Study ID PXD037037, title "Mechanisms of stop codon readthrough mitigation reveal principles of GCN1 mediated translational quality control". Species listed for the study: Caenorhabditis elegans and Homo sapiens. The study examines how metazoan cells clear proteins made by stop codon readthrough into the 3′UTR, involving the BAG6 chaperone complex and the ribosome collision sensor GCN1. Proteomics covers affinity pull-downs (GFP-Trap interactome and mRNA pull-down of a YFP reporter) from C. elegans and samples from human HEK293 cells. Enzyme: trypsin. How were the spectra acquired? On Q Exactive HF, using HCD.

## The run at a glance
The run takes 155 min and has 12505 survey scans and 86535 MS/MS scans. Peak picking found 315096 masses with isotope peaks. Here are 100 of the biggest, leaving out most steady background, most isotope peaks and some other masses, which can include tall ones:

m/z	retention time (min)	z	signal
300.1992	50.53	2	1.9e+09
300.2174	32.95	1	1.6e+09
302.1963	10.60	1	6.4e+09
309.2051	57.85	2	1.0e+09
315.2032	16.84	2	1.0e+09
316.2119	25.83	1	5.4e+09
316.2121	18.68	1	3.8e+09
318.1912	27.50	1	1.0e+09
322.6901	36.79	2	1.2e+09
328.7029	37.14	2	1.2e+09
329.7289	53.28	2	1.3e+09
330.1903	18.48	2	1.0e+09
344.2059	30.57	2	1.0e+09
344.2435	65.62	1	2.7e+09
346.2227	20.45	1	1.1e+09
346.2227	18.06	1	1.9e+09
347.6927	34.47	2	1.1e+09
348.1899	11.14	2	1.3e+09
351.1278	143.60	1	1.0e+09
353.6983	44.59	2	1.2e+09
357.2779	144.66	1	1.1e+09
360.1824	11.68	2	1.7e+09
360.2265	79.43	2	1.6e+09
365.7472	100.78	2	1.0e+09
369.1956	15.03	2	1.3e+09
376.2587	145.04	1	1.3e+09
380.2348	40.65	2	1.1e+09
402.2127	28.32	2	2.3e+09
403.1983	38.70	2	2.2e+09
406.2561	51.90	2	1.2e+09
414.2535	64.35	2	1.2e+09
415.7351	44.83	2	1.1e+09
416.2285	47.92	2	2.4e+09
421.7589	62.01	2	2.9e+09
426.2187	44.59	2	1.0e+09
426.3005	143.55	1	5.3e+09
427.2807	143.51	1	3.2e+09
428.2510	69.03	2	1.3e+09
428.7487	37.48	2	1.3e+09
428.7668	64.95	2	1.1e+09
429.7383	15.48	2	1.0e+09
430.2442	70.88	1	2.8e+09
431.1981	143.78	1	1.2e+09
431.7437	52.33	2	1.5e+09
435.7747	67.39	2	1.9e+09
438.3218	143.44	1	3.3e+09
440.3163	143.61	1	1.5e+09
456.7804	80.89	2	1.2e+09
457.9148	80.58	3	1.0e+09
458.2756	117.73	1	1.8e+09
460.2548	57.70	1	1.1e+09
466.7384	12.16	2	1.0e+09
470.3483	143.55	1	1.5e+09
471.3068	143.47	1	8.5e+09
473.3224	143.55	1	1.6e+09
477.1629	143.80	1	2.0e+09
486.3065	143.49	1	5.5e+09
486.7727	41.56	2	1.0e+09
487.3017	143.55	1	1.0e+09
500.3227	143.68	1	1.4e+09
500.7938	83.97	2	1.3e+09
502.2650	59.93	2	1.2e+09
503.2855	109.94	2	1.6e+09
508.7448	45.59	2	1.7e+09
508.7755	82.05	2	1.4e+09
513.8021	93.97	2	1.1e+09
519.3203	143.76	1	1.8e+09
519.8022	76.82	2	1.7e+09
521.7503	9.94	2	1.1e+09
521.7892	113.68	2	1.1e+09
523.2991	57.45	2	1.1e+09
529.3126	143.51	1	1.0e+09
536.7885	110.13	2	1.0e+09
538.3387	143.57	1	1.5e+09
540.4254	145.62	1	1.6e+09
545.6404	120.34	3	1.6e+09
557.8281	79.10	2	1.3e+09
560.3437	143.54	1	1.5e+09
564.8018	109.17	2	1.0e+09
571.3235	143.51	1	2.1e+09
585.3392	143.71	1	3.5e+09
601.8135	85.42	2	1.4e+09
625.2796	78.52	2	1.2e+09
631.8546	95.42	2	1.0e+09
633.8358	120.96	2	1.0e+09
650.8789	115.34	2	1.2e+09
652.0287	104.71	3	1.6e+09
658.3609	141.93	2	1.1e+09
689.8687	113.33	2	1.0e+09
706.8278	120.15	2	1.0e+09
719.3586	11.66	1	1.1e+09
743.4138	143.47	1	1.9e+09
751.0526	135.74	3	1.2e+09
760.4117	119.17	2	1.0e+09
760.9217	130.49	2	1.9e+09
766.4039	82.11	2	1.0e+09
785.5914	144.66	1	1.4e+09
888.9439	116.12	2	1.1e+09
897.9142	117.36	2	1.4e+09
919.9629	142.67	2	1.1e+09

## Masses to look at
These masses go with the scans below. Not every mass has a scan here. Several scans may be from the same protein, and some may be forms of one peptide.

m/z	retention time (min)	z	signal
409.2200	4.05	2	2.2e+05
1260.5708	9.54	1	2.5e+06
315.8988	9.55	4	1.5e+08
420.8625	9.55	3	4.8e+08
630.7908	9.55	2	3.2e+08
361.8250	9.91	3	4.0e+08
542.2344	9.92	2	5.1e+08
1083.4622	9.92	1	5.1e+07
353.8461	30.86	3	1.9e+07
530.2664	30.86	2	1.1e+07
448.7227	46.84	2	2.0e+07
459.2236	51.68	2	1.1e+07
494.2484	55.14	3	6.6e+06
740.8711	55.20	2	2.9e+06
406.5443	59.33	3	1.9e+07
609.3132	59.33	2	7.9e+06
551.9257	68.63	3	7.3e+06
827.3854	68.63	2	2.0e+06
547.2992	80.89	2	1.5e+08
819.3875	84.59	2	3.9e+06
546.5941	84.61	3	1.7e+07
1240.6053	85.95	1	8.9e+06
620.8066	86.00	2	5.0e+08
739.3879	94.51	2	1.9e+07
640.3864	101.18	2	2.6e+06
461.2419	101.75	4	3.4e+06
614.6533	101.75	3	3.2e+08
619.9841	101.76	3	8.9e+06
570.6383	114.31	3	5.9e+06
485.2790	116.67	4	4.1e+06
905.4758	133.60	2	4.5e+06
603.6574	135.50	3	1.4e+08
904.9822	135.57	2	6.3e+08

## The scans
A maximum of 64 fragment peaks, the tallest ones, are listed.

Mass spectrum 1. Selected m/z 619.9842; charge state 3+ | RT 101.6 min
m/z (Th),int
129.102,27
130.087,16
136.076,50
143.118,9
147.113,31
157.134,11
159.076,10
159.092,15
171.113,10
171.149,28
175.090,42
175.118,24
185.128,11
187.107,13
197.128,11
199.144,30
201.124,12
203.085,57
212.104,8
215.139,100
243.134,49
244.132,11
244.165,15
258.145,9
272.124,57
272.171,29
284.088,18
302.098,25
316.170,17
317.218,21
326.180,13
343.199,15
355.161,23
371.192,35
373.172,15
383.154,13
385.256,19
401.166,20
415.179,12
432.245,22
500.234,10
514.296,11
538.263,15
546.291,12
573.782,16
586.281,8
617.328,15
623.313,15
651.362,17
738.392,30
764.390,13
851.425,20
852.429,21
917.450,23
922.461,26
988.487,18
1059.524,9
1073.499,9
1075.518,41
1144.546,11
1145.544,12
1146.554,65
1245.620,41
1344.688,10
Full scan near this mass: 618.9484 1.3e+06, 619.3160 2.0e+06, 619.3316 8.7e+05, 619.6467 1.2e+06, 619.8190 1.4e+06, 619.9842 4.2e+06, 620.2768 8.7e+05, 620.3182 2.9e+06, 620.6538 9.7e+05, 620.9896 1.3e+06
Ion assignments: none made
Possible identities: no reliable match

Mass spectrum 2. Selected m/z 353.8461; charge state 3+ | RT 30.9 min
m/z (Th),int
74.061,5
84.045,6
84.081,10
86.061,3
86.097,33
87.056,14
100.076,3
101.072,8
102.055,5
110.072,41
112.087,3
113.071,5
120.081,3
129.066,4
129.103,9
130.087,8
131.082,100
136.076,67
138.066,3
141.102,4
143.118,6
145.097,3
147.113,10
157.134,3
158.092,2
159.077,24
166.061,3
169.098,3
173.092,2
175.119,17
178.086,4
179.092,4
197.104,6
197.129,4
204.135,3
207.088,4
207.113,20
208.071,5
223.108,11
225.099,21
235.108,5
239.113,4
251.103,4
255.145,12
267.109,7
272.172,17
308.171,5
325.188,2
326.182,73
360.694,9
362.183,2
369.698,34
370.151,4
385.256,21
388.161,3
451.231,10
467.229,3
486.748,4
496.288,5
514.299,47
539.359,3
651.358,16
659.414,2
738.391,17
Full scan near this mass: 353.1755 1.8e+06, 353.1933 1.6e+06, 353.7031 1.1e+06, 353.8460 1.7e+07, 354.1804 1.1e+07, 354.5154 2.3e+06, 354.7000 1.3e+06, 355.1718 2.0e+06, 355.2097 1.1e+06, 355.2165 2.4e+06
Ion assignments: 175.119: y1, 272.172: y2, 385.256: y3, 514.299: y4, 651.358: y5, 326.182: y5++, 738.391: y6, 369.698: y6++, 451.231: y7++, 486.748: y8++, 159.077: b2, 158.092: y1-NH3, 255.145: y2-NH3, 496.288: y4-H2O, 360.694: y6-H2O++, 131.082: a2, 197.104: internal-SH-CO, 207.088: internal-SH-H2O, 207.113: internal-AY-CO, 223.108: internal-YS-CO, 225.099: internal-SH, 235.108: internal-AY, 239.113: internal-HE-CO, 251.103: internal-YS, 267.109: internal-HE, 370.151: internal-YSH-H2O, 388.161: internal-YSH, 84.045: E-H2O immonium, 86.097: L/I immonium, 102.055: E immonium, 110.072: H immonium, 112.087: R-NH3 immonium, 136.076: Y immonium
Possible identities:
1. SAYSHELPR | very high, 99%
Source protein: Large ribosomal subunit protein uL18 (rpl-5, P49405)

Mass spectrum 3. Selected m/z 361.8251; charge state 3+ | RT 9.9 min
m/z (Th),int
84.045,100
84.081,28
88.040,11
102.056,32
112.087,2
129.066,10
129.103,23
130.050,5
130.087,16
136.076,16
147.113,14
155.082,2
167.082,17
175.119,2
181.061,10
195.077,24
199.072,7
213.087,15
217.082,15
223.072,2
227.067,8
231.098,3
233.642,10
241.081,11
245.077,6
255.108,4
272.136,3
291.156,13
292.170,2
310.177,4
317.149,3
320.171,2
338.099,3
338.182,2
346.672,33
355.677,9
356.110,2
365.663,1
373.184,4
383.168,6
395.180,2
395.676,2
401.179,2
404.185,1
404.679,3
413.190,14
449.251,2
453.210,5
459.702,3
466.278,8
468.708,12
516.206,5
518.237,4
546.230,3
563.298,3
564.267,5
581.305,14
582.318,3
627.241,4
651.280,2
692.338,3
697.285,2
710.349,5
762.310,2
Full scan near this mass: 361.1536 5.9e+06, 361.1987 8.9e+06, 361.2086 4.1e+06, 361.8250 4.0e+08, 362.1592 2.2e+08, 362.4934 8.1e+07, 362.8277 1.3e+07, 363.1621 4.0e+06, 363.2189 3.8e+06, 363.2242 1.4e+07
Ion assignments: 147.113: y1, 310.177: y2, 466.278: y3, 233.642: y3++, 581.305: y4, 291.156: y4++, 710.349: y5, 355.677: y5++, 413.190: y6++, 129.103: y1-H2O, 130.087: y1-NH3, 449.251: y3-NH3, 563.298: y4-H2O, 692.338: y5-H2O, 346.672: y5-H2O++, 404.185: y6-H2O++, 404.679: y6-NH3++, 468.708: y7-H2O++, 241.081: b2-H2O, 356.110: b3-H2O, 102.056: a1, 231.098: a2, 383.168: internal-EDR-H2O, 401.179: internal-EDR, 516.206: internal-DEDR, 84.045: E-H2O immonium, 84.081: K-NH3 immonium, 88.040: D immonium, 112.087: R-NH3 immonium, 136.076: Y immonium
Possible identities:
1. EEDEDRYK | very high, 99%
Source protein: Large ribosomal subunit protein uL18 (rpl-5, P49405)

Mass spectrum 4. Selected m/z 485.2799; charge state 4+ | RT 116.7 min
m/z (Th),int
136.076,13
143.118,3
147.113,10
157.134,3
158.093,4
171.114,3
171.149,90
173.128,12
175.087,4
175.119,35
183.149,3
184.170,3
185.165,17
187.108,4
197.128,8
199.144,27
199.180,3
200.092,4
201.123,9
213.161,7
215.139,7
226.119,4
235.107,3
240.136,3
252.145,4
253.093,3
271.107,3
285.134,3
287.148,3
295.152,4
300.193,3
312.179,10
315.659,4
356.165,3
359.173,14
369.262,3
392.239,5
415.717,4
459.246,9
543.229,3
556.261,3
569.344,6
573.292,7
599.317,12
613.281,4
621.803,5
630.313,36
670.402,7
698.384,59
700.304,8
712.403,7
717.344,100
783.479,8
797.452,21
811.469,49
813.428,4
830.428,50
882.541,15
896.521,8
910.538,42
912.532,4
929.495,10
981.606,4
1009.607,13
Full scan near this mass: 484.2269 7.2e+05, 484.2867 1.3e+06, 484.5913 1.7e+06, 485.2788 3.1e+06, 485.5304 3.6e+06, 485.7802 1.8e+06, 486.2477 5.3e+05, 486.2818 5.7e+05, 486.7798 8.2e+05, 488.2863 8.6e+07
Ion assignments: 175.119: y1, 312.179: y2, 459.246: y3, 573.292: y4, 287.148: y4++, 630.313: y5, 315.659: y5++, 717.344: y6, 359.173: y6++, 830.428: y7, 415.717: y7++, 929.495: y8, 199.144: b2, 896.521: b8, 1009.607: b9, 158.093: y1-NH3, 295.152: y2-NH3, 556.261: y4-NH3, 613.281: y5-NH3, 171.149: a2, 981.606: a9, 173.128: internal-IS-CO, 185.165: internal-VL-CO, 201.123: internal-IS, 213.161: internal-VL, 285.134: internal-FH, 300.193: internal-VIS, 369.262: internal-VLR
Possible identities:
1. VVVLRAEEIVISGNFHR | very high, 99%
Source protein: Large ribosomal subunit protein uL13 (rpl-13A, Q27389)

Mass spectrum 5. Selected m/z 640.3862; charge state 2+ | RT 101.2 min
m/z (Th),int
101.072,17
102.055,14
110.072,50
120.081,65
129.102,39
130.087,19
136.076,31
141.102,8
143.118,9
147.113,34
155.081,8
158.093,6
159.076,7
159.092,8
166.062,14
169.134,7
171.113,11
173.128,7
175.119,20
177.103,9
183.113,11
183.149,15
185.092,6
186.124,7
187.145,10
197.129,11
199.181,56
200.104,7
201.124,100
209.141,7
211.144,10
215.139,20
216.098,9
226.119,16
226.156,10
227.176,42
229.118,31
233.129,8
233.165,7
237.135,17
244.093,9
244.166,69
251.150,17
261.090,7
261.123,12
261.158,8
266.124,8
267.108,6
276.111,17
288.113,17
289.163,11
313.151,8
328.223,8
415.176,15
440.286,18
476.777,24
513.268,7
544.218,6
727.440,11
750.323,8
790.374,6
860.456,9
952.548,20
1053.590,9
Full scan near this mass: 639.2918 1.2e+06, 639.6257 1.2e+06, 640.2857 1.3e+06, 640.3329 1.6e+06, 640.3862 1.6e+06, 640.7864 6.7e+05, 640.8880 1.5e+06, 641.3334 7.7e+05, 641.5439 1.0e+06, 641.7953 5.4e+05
Ion assignments: 147.113: y1, 244.166: y2, 440.286: y4, 727.440: y7, 952.548: y9, 476.777: y9++, 1053.590: y10, 227.176: b2, 328.223: b3, 129.102: y1-H2O, 130.087: y1-NH3, 226.156: y2-H2O, 199.181: a2, 313.151: internal-PQS, 513.268: internal-PQSSL, 101.072: Q immonium
Possible identities:
1. IITPQSSLPVPK | very high, 99%
Source protein: Serine/threonine-protein kinase unc-51 (unc-51, Q23023)

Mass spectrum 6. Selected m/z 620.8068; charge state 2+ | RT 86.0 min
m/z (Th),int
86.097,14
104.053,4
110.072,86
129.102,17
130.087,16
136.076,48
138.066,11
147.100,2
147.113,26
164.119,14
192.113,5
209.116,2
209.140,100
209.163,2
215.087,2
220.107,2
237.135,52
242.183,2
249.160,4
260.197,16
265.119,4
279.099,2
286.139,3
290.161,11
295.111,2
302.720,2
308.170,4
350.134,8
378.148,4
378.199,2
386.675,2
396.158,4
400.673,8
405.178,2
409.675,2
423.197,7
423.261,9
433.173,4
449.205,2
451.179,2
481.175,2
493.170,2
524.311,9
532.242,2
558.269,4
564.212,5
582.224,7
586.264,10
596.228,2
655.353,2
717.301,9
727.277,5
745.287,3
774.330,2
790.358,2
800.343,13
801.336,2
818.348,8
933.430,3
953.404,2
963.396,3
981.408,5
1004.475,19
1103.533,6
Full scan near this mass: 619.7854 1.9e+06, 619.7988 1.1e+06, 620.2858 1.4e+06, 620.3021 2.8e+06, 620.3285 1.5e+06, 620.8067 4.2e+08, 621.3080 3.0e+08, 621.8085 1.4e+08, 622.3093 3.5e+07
Ion assignments: 147.113: y1, 260.197: y2, 423.261: y3, 524.311: y4, 655.353: y5, 933.430: y7, 1004.475: y8, 1103.533: y9, 237.135: b2, 308.170: b3, 423.197: b4, 586.264: b5, 717.301: b6, 818.348: b7, 409.675: b7++, 981.408: b8, 129.102: y1-H2O, 130.087: y1-NH3, 290.161: b3-H2O, 800.343: b7-H2O, 400.673: b7-H2O++, 963.396: b8-H2O, 209.140: a2, 558.269: a5, 790.358: a7, 265.119: internal-TY, 279.099: internal-DY, 286.139: internal-VAD, 295.111: internal-YM, 350.134: internal-ADY, 378.148: internal-YMT-H2O, 396.158: internal-YMT, 449.205: internal-VADY, 481.175: internal-ADYM, 86.097: L/I immonium, 104.053: M immonium, 110.072: H immonium, 136.076: Y immonium
Possible identities:
1. HVADYMTYLK | very high, 99%
Source protein: Large ribosomal subunit protein uL18 (rpl-5, P49405)

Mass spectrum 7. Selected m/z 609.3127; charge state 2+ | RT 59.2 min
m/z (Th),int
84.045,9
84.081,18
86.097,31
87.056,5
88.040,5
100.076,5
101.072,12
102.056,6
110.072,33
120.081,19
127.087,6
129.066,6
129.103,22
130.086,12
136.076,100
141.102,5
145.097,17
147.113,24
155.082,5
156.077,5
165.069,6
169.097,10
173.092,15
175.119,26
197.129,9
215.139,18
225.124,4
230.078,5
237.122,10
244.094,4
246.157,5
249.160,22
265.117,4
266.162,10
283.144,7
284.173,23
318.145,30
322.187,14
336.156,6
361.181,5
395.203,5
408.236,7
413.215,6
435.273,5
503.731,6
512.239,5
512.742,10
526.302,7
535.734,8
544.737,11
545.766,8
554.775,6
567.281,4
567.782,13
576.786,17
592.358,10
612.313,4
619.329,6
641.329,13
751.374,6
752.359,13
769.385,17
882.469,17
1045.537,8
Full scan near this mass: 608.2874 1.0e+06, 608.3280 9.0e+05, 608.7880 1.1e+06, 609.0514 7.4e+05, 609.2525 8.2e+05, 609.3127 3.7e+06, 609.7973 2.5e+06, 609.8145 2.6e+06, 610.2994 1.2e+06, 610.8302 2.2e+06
Ion assignments: 147.113: y1, 284.173: y2, 413.215: y3, 526.302: y4, 641.329: y5, 769.385: y6, 882.469: y7, 1045.537: y8, 173.092: b2, 336.156: b3, 129.103: y1-H2O, 130.086: y1-NH3, 266.162: y2-H2O, 395.203: y3-H2O, 751.374: y6-H2O, 752.359: y6-NH3, 155.082: b2-H2O, 318.145: b3-H2O, 145.097: a2, 237.122: internal-TY-CO, 244.094: internal-QD, 265.117: internal-TY, 84.045: E-H2O immonium, 84.081: K-NH3 immonium, 86.097: L/I immonium, 88.040: D immonium, 101.072: Q immonium, 102.056: E immonium, 110.072: H immonium, 136.076: Y immonium
Possible identities:
1. ATYIQDLEHK | very high, 99%
Source protein: UDP-N-acetylglucosamine transferase subunit ALG14 (algn-14, U4PE03)

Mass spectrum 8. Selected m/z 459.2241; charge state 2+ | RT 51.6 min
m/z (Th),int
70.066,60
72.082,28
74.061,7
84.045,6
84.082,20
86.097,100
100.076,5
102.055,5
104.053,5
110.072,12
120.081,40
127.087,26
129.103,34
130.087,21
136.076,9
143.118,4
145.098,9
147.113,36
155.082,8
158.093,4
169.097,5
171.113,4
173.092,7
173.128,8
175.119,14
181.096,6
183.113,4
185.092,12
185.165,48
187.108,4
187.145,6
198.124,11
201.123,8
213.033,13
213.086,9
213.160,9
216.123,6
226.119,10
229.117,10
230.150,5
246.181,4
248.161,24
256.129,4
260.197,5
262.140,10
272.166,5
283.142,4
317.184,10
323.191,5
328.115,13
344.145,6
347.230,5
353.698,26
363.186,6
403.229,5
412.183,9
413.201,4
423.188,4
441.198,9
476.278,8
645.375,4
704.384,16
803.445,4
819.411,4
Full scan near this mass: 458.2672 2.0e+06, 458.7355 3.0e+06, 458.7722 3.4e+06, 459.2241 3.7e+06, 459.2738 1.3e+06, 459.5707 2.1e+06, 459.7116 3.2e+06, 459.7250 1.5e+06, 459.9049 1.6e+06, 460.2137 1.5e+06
Ion assignments: 147.113: y1, 262.140: y2, 226.119: b2, 412.183: b4, 129.103: y1-H2O, 130.087: y1-NH3, 198.124: a2, 70.066: P immonium, 84.045: E-H2O immonium, 84.082: K-NH3 immonium, 86.097: L/I immonium, 102.055: E immonium, 104.053: M immonium
Possible identities:
1. QPEGMLDK | high, 95%
Source protein: Coiled-coil domain-containing protein 171 (CCDC171, Q6TFL3, Homo sapiens)

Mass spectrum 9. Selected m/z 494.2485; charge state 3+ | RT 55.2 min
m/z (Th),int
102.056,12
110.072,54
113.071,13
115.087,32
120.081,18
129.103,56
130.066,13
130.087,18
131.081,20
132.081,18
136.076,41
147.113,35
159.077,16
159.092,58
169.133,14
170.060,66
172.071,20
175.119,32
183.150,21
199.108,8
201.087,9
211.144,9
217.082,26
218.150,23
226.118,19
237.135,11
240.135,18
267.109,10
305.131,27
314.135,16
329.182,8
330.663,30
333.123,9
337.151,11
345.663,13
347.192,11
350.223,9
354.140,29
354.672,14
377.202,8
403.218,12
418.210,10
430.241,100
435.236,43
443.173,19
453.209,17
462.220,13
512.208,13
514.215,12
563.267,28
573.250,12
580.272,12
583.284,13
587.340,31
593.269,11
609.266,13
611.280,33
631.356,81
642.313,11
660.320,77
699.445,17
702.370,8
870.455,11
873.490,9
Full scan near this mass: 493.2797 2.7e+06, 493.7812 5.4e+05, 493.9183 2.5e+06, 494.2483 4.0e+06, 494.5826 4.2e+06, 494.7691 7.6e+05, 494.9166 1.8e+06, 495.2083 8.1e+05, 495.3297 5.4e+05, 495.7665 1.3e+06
Ion assignments: 147.113: y1, 218.150: y2, 347.192: y3, 462.220: y4, 563.267: y5, 660.320: y6, 330.663: y6++, 870.455: y8, 159.077: b2, 512.208: b5, 611.280: b6, 354.672: b7++, 129.103: y1-H2O, 130.087: y1-NH3, 329.182: y3-H2O, 642.313: y6-H2O, 593.269: b6-H2O, 345.663: b7-H2O++, 131.081: a2, 583.284: a6, 314.135: internal-PTD, 354.140: internal-SEH, 453.209: internal-SEHV, 514.215: internal-PTDEA, 102.056: E immonium, 110.072: H immonium
Possible identities:
1. GTSEHVPLPTDEAK | very high, 99%
Source protein: Sodium- and chloride-dependent betaine transporter (snf-3, G5EBN9)

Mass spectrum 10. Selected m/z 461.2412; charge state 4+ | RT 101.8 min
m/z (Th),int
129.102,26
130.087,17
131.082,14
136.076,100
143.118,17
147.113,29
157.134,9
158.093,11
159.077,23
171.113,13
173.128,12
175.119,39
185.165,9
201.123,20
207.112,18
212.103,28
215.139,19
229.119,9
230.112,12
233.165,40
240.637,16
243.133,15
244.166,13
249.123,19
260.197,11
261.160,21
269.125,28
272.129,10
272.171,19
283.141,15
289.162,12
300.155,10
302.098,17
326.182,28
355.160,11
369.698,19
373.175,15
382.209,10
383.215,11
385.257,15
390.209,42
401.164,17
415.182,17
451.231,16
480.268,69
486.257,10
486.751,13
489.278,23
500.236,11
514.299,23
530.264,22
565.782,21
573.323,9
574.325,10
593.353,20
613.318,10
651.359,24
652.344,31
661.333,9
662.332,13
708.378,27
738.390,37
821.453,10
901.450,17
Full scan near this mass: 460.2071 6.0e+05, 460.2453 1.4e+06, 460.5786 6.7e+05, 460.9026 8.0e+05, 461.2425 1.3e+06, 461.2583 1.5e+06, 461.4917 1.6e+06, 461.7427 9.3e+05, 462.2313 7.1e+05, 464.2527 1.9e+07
Relative to scan 2, this peptide measures about 782.42 Da heavier. Recurring here: that scan's y3, y4, y5, y5++, y6, y6++, y7++ and y8++.
Ion assignments: 175.119: y1, 272.171: y2, 385.257: y3, 514.299: y4, 651.359: y5, 326.182: y5++, 738.390: y6, 369.698: y6++, 901.450: y7, 451.231: y7++, 486.751: y8++, 530.264: y9++, 565.782: y10++, 243.133: b2, 300.155: b3, 415.182: b4, 613.318: b6, 158.093: y1-NH3, 215.139: a2, 212.103: internal-ASA-H2O, 230.112: internal-ASA, 302.098: internal-EGD, 401.164: internal-EGDV, 136.076: Y immonium
Possible identities:
1. IEGDVVVASAYSHELPR | very high, 99%
Source protein: Large ribosomal subunit protein uL18 (rpl-5, P49405)

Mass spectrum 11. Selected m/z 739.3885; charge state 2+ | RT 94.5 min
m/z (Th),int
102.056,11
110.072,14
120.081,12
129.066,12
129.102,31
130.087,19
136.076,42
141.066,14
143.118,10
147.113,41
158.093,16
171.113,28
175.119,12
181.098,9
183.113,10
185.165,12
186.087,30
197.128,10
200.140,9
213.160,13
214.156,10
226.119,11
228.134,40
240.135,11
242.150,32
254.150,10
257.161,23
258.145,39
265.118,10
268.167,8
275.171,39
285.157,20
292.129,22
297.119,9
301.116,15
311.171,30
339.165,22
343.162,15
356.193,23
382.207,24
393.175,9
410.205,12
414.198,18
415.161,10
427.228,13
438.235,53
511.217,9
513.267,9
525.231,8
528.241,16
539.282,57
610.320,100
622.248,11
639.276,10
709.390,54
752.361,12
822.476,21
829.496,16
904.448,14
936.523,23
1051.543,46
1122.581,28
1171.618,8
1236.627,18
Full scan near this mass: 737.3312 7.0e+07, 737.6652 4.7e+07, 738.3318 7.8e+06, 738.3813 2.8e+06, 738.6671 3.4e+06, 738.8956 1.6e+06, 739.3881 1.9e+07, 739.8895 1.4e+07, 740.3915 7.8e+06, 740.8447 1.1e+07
Ion assignments: 147.113: y1, 275.171: y2, 438.235: y3, 539.282: y4, 610.320: y5, 709.390: y6, 822.476: y7, 936.523: y8, 1051.543: y9, 1122.581: y10, 1236.627: y11, 129.066: b2, 242.150: b3, 356.193: b4, 427.228: b5, 129.102: y1-H2O, 130.087: y1-NH3, 257.161: y2-H2O, 258.145: y2-NH3, 339.165: b4-NH3, 410.205: b5-NH3, 525.231: b6-NH3, 639.276: b7-NH3, 752.361: b8-NH3, 214.156: a3, 143.118: internal-GL-CO, 158.093: internal-NA-CO, 171.113: internal-GL, 185.165: internal-LV-CO, 186.087: internal-NA, 200.140: internal-LN-CO, 213.160: internal-LV, 228.134: internal-LN, 265.118: internal-TY, 285.157: internal-GLN, 292.129: internal-YQ, 301.116: internal-NAD, 343.162: internal-DNL, 393.175: internal-TYQ, 414.198: internal-LNAD, 415.161: internal-NADN, 136.076: Y immonium
Possible identities:
1. AGLNADNLVATYQK | very high, 99%
Source protein: Large ribosomal subunit protein uL18 (rpl-5, P49405)

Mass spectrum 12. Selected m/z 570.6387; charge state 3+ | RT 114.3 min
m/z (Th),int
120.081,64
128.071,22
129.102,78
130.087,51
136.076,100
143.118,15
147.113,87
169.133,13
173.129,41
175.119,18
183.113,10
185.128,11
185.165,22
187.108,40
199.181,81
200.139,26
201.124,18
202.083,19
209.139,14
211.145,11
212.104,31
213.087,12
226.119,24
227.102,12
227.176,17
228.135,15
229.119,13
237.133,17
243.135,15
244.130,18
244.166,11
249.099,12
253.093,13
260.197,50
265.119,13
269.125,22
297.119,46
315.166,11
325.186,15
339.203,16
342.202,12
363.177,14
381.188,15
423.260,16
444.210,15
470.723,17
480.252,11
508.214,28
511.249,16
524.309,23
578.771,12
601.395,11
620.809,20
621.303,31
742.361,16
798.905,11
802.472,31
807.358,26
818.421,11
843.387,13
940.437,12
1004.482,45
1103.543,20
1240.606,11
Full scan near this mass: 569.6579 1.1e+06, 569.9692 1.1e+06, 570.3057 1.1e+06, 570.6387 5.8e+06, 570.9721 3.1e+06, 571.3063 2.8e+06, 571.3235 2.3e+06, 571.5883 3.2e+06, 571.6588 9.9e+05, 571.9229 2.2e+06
Compared with scan 6, the neutral mass is about 469.30 Da heavier. The peaks in common include that scan's y1, y2, y3, y4, y8 and y9.
Ion assignments: 147.113: y1, 260.197: y2, 423.260: y3, 524.309: y4, 818.421: y6, 1004.482: y8, 1103.543: y9, 1240.606: y10, 620.809: y10++, 742.361: y12++, 798.905: y13++, 227.176: b2, 129.102: y1-H2O, 130.087: y1-NH3, 199.181: a2, 381.188: internal-GK(+58.01)H, 136.076: Y immonium
Possible identities:
1. ILGK(+58.01)HVADYMTYLK | moderate, 70%
2. another sequence or form | very low, 30%
Source protein: Large ribosomal subunit protein uL18 (rpl-5, P49405), if the peptide is right

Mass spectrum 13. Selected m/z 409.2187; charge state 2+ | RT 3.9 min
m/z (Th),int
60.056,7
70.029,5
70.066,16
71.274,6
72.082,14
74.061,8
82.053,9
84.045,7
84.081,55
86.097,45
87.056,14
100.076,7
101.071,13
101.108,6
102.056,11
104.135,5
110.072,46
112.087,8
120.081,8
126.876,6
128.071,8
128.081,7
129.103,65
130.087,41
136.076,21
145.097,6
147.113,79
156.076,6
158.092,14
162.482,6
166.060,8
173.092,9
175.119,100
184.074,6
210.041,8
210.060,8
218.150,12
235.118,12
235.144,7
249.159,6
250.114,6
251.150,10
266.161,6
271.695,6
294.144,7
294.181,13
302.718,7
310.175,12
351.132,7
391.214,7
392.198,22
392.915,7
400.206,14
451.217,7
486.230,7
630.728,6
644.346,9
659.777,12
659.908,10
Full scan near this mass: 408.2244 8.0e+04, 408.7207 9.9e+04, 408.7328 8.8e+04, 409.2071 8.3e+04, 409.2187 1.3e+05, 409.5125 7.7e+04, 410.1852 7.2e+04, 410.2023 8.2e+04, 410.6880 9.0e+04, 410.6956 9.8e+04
Ion assignments: none made
Possible identities: not identified

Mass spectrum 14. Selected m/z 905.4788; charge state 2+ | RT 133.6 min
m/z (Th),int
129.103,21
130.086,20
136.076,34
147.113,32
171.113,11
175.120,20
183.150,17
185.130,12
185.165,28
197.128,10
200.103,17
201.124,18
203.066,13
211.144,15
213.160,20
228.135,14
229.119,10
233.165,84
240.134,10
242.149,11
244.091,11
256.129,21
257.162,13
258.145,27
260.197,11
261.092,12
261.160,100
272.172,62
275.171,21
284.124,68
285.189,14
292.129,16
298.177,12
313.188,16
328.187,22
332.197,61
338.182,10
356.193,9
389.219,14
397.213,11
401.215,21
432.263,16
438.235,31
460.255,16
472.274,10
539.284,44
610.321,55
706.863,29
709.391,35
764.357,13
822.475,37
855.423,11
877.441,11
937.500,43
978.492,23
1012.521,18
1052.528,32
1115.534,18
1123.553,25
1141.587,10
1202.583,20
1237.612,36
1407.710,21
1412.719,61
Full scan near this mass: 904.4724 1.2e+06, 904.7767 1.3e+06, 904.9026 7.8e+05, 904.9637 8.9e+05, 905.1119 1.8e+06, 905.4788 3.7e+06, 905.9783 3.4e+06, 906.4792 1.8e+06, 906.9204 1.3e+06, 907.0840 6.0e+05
Against scan 11, the neutral mass is about 332.18 Da heavier. The peaks in common include scan 11's y1, y2, y3, y4, y5, y6 and y7.
Ion assignments: 147.113: y1, 275.171: y2, 438.235: y3, 539.284: y4, 610.321: y5, 709.391: y6, 822.475: y7, 937.500: y8, 1052.528: y9, 1237.612: y11, 1407.710: y13, 261.160: b2, 332.197: b3, 460.255: b5, 129.103: y1-H2O, 130.086: y1-NH3, 257.162: y2-H2O, 258.145: y2-NH3, 233.165: a2, 432.263: a5, 171.113: internal-GL, 185.130: internal-LA, 185.165: internal-LV-CO, 200.103: internal-AAG, 201.124: internal-N(+0.98)L-CO, 213.160: internal-LV, 228.135: internal-LN, 229.119: internal-N(+0.98)L, 242.149: internal-AGL, 292.129: internal-YQ, 313.188: internal-LAAG, 328.187: internal-N(+0.98)LV, 356.193: internal-AGLN, 136.076: Y immonium
Possible identities:
1. FLAAGLNADN(+0.98)LVATYQK | very high, 99%
Source protein: Large ribosomal subunit protein uL18 (rpl-5, P49405)

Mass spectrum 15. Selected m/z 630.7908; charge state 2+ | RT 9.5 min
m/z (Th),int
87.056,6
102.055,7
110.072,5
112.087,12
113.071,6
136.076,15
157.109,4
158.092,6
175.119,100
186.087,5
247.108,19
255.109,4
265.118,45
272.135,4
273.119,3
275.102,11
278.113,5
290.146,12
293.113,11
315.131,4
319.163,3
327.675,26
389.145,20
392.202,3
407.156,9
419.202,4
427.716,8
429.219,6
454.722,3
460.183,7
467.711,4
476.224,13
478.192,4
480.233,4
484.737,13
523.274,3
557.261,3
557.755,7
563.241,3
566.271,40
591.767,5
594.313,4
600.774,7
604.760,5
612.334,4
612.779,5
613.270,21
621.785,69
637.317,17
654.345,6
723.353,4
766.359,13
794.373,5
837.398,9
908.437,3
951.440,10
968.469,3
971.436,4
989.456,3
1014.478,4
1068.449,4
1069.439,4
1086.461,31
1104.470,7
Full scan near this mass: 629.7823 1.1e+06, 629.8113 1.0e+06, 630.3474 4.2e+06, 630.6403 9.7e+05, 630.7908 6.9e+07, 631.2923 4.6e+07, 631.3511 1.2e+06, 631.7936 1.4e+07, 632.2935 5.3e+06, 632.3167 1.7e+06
Ion assignments: 175.119: y1, 290.146: y2, 654.345: y5, 327.675: y5++, 392.202: y6++, 427.716: y7++, 968.469: y8, 484.737: y8++, 566.271: y9++, 293.113: b2, 407.156: b3, 478.192: b4, 971.436: b8, 1086.461: b9, 157.109: y1-H2O, 158.092: y1-NH3, 272.135: y2-H2O, 273.119: y2-NH3, 429.219: y3-NH3, 637.317: y5-NH3, 319.163: y5-NH3++, 766.359: y6-NH3, 837.398: y7-NH3, 419.202: y7-NH3++, 951.440: y8-NH3, 476.224: y8-NH3++, 557.261: y9-H2O++, 557.755: y9-NH3++, 275.102: b2-H2O, 389.145: b3-H2O, 460.183: b4-H2O, 1068.449: b9-H2O, 1069.439: b9-NH3, 102.055: a1, 265.118: a2, 621.785: p-H2O++, 186.087: internal-NA, 278.113: internal-YN, 315.131: internal-NAE, 480.233: internal-AHRD, 87.056: N immonium, 110.072: H immonium, 112.087: R-NH3 immonium, 136.076: Y immonium
Possible identities:
1. EYNAEAHRDR | very high, 99%
Source protein: Large ribosomal subunit protein uL18 (rpl-5, P49405)

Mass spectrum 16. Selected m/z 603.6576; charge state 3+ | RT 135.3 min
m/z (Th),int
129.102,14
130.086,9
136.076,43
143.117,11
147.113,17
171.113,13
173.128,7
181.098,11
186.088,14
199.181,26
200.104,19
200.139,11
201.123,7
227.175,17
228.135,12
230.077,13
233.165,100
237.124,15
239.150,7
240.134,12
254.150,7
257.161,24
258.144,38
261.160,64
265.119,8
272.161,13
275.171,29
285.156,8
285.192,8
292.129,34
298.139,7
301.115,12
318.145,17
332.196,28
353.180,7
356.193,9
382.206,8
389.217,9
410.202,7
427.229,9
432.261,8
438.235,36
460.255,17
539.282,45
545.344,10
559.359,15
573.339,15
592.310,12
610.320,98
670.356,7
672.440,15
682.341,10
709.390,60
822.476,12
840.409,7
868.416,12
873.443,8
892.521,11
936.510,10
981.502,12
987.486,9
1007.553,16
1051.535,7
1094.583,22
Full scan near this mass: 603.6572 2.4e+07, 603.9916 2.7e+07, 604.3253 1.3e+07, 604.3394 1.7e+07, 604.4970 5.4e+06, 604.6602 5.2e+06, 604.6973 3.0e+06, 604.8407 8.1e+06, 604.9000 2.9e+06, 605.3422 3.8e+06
Against scan 14, the neutral mass is about 0.99 Da lighter. The peaks in common include scan 14's b5, y1, y2, y3, y4, y5, y6 and y7. Moved by the same mass: scan 14's y8 to 936.510, y9 to 1051.535.
Ion assignments: 147.113: y1, 275.171: y2, 438.235: y3, 539.282: y4, 610.320: y5, 709.390: y6, 822.476: y7, 936.510: y8, 1051.535: y9, 261.160: b2, 332.196: b3, 460.255: b5, 573.339: b6, 873.443: b9, 987.486: b10, 129.102: y1-H2O, 130.086: y1-NH3, 257.161: y2-H2O, 258.144: y2-NH3, 592.310: y5-H2O, 670.356: b7-NH3, 233.165: a2, 432.261: a5, 545.344: a6, 143.117: internal-GL-CO, 171.113: internal-GL, 186.088: internal-NA, 200.104: internal-AAG, 200.139: internal-LN-CO, 228.135: internal-LN, 230.077: internal-DN, 237.124: internal-TY-CO, 254.150: internal-VAT-H2O, 265.119: internal-TY, 272.161: internal-VAT, 285.156: internal-GLN, 292.129: internal-YQ, 301.115: internal-NAD, 356.193: internal-AGLN, 136.076: Y immonium
Possible identities:
1. FLAAGLNADNLVATYQK | very high, 99%
Source protein: Large ribosomal subunit protein uL18 (rpl-5, P49405)

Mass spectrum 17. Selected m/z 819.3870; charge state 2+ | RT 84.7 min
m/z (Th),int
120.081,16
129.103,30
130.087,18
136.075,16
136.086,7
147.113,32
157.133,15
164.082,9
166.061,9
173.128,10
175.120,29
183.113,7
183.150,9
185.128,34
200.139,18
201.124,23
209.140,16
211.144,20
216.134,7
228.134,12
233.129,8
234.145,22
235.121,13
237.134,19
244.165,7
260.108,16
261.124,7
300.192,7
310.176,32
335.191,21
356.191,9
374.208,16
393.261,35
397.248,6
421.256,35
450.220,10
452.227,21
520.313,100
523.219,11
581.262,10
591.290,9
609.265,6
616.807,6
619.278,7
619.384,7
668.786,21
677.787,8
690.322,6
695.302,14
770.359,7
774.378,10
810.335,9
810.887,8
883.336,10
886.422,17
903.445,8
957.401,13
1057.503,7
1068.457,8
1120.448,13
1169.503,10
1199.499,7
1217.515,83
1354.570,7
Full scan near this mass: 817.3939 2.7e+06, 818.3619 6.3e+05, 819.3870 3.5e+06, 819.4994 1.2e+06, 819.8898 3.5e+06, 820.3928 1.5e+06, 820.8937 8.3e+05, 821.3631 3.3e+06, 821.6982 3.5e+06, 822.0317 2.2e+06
Ion assignments: 147.113: y1, 234.145: y2, 335.191: y3, 450.220: y4, 581.262: y5, 695.302: y6, 810.335: y7, 957.401: y8, 1120.448: y9, 1217.515: y10, 609.265: y10++, 1354.570: y11, 677.787: y11++, 185.128: b2, 421.256: b4, 1057.503: b9, 129.103: y1-H2O, 130.087: y1-NH3, 216.134: y2-H2O, 1199.499: y10-H2O, 668.786: y11-H2O++, 157.133: a2, 393.261: a4, 209.140: internal-VH-CO, 233.129: internal-PY-CO, 235.121: internal-HP, 237.134: internal-VH, 261.124: internal-PY, 523.219: internal-PYFD, 120.081: F immonium, 136.075: Y immonium
Possible identities:
1. ALVHPYFDNMDTSK | very high, 99%
Source protein: Cyclin-dependent kinase 1 (cdk-1, P34556)

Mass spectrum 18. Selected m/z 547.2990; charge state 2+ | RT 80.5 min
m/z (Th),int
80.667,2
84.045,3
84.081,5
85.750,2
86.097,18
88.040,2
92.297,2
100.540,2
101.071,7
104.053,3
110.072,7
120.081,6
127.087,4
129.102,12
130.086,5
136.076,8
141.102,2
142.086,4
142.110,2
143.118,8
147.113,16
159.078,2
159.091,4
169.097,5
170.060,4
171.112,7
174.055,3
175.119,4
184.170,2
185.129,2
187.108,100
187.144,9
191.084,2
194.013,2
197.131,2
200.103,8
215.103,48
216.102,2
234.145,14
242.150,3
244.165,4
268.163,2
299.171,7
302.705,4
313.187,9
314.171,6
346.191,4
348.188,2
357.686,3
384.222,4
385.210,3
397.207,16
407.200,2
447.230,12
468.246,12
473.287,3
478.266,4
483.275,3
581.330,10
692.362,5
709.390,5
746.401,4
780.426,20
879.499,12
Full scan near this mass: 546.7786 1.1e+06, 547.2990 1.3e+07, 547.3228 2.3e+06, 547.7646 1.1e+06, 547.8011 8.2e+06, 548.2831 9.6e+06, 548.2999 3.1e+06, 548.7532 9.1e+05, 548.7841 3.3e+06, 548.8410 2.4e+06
Ion assignments: 147.113: y1, 234.145: y2, 397.207: y3, 468.246: y4, 581.330: y5, 709.390: y6, 780.426: y7, 879.499: y8, 215.103: b2, 314.171: b3, 385.210: b4, 129.102: y1-H2O, 130.086: y1-NH3, 692.362: y6-NH3, 346.191: y6-H2O++, 88.040: a1, 187.108: a2, 143.118: internal-VA-CO, 171.112: internal-VA, 185.129: internal-LA, 200.103: internal-AQ, 242.150: internal-QL, 299.171: internal-VAQ, 313.187: internal-AQL, 384.222: internal-AQLA, 84.045: Q-NH3 immonium, 84.081: K-NH3 immonium, 86.097: L/I immonium, 101.071: Q immonium, 136.076: Y immonium
Possible identities:
1. DVVAQLAYSK | very high, 99%
Source protein: Large ribosomal subunit protein uL18 (rpl-5, P49405)

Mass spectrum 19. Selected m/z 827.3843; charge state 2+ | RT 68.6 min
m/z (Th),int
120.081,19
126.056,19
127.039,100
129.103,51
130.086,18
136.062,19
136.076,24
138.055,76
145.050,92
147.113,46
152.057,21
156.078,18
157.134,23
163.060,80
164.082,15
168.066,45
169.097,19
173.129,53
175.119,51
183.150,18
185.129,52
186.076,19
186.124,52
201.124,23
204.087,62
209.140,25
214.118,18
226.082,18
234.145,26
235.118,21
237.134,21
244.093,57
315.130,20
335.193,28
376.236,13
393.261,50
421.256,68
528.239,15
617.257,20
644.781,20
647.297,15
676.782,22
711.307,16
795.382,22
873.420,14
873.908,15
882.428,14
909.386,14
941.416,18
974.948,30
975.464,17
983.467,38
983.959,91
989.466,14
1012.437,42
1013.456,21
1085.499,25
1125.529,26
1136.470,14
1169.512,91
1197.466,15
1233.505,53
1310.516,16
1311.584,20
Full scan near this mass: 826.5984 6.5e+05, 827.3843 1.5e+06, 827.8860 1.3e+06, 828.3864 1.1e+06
Compared with scan 17, the neutral mass is about 15.99 Da heavier. The peaks in common include that scan's b2, b4, y1, y2 and y3. Moved by the same mass, divided by the ion's charge: that scan's y10 to 1233.505, y10++ to 617.257.
Ion assignments: 147.113: y1, 234.145: y2, 335.193: y3, 1233.505: y10, 617.257: y10++, 185.129: b2, 421.256: b4, 129.103: y1-H2O, 130.086: y1-NH3, 647.297: y6-CH4SO, 1169.512: y10-CH4SO, 676.782: y11-H2O++, 157.134: a2, 393.261: a4, 795.382: p-CH4SO++, 120.081: F immonium, 136.076: Y immonium
Possible identities:
1. ALVHPYFDNM(+15.99)DTSK | very high, 99%
Source protein: Cyclin-dependent kinase 1 (cdk-1, P34556)

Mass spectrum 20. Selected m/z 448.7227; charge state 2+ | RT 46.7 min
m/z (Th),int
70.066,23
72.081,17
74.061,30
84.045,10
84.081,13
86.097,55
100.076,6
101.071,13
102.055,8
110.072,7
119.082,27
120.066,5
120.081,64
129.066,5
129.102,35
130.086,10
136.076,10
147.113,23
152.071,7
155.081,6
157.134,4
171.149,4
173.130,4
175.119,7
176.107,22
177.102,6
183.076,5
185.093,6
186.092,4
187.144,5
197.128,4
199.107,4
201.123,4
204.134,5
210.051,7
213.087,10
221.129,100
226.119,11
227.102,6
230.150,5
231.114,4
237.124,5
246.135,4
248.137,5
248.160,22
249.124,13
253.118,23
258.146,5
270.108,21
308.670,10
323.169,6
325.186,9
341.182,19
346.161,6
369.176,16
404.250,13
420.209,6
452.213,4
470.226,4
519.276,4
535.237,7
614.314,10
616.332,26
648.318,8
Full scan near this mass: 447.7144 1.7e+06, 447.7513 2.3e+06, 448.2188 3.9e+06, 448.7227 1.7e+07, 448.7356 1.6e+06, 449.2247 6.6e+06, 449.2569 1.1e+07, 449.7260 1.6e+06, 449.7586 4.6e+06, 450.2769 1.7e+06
Ion assignments: 147.113: y1, 420.209: y4, 535.237: y5, 648.318: y6, 249.124: b2, 129.102: y1-H2O, 130.086: y1-NH3, 258.146: y2-H2O, 346.161: y3-NH3, 231.114: b2-H2O, 221.129: a2, 74.061: T immonium, 84.045: E-H2O immonium, 84.081: K-NH3 immonium, 86.097: L/I immonium, 102.055: E immonium, 120.081: F immonium
Possible identities:
1. FTLDGSEK | high, 95%
Source protein: UDP-N-acetylglucosamine transferase subunit ALG14 (algn-14, U4PE03)

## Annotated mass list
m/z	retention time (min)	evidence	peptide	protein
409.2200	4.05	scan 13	unknown	-
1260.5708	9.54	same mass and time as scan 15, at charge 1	EYNAEAHRDR	rpl-5
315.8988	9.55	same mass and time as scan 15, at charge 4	EYNAEAHRDR	rpl-5
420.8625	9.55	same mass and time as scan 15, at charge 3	EYNAEAHRDR	rpl-5
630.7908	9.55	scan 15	EYNAEAHRDR	rpl-5
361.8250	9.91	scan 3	EEDEDRYK	rpl-5
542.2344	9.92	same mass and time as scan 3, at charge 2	EEDEDRYK	rpl-5
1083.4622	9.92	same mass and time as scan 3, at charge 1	EEDEDRYK	rpl-5
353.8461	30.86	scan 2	SAYSHELPR	rpl-5
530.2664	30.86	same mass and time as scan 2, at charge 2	SAYSHELPR	rpl-5
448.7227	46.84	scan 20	FTLDGSEK	algn-14
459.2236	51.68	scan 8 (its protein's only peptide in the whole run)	QPEGMLDK	CCDC171 (rests on one peptide)
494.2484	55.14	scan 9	GTSEHVPLPTDEAK	snf-3
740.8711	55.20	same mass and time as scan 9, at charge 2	GTSEHVPLPTDEAK	snf-3
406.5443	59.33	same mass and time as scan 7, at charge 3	ATYIQDLEHK	algn-14
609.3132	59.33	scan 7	ATYIQDLEHK	algn-14
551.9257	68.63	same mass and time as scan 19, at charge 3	ALVHPYFDNM(+15.99)DTSK	cdk-1
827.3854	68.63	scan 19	ALVHPYFDNM(+15.99)DTSK	cdk-1
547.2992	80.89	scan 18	DVVAQLAYSK	rpl-5
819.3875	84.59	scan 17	ALVHPYFDNMDTSK	cdk-1
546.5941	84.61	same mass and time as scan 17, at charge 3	ALVHPYFDNMDTSK	cdk-1
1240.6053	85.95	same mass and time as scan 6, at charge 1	HVADYMTYLK	rpl-5
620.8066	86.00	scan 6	HVADYMTYLK	rpl-5
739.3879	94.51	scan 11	AGLNADNLVATYQK	rpl-5
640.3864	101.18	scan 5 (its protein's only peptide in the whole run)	IITPQSSLPVPK	unc-51 (rests on one peptide)
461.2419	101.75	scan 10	IEGDVVVASAYSHELPR	rpl-5
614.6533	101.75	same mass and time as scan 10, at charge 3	IEGDVVVASAYSHELPR	rpl-5
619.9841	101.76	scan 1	unknown	-
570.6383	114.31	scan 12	ILGK(+58.01)HVADYMTYLK (uncertain)	rpl-5, if the peptide is right
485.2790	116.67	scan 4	VVVLRAEEIVISGNFHR	rpl-13A
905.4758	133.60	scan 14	FLAAGLNADN(+0.98)LVATYQK	rpl-5
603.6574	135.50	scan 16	FLAAGLNADNLVATYQK	rpl-5
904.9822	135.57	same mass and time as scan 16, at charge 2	FLAAGLNADNLVATYQK	rpl-5

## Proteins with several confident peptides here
- Scans 2, 3, 6, 10, 11, 14, 15, 16 and 18: 8 peptides of Large ribosomal subunit protein uL18 (rpl-5, P49405). These scans cover residues 59-85, 188-197, 202-219 and 225-241 of its 293 residues. Scan 12 may belong here too.
- Scans 7 and 20: 2 peptides of UDP-N-acetylglucosamine transferase subunit ALG14 (algn-14, U4PE03). These scans cover residues 224-241 of its 244 residues.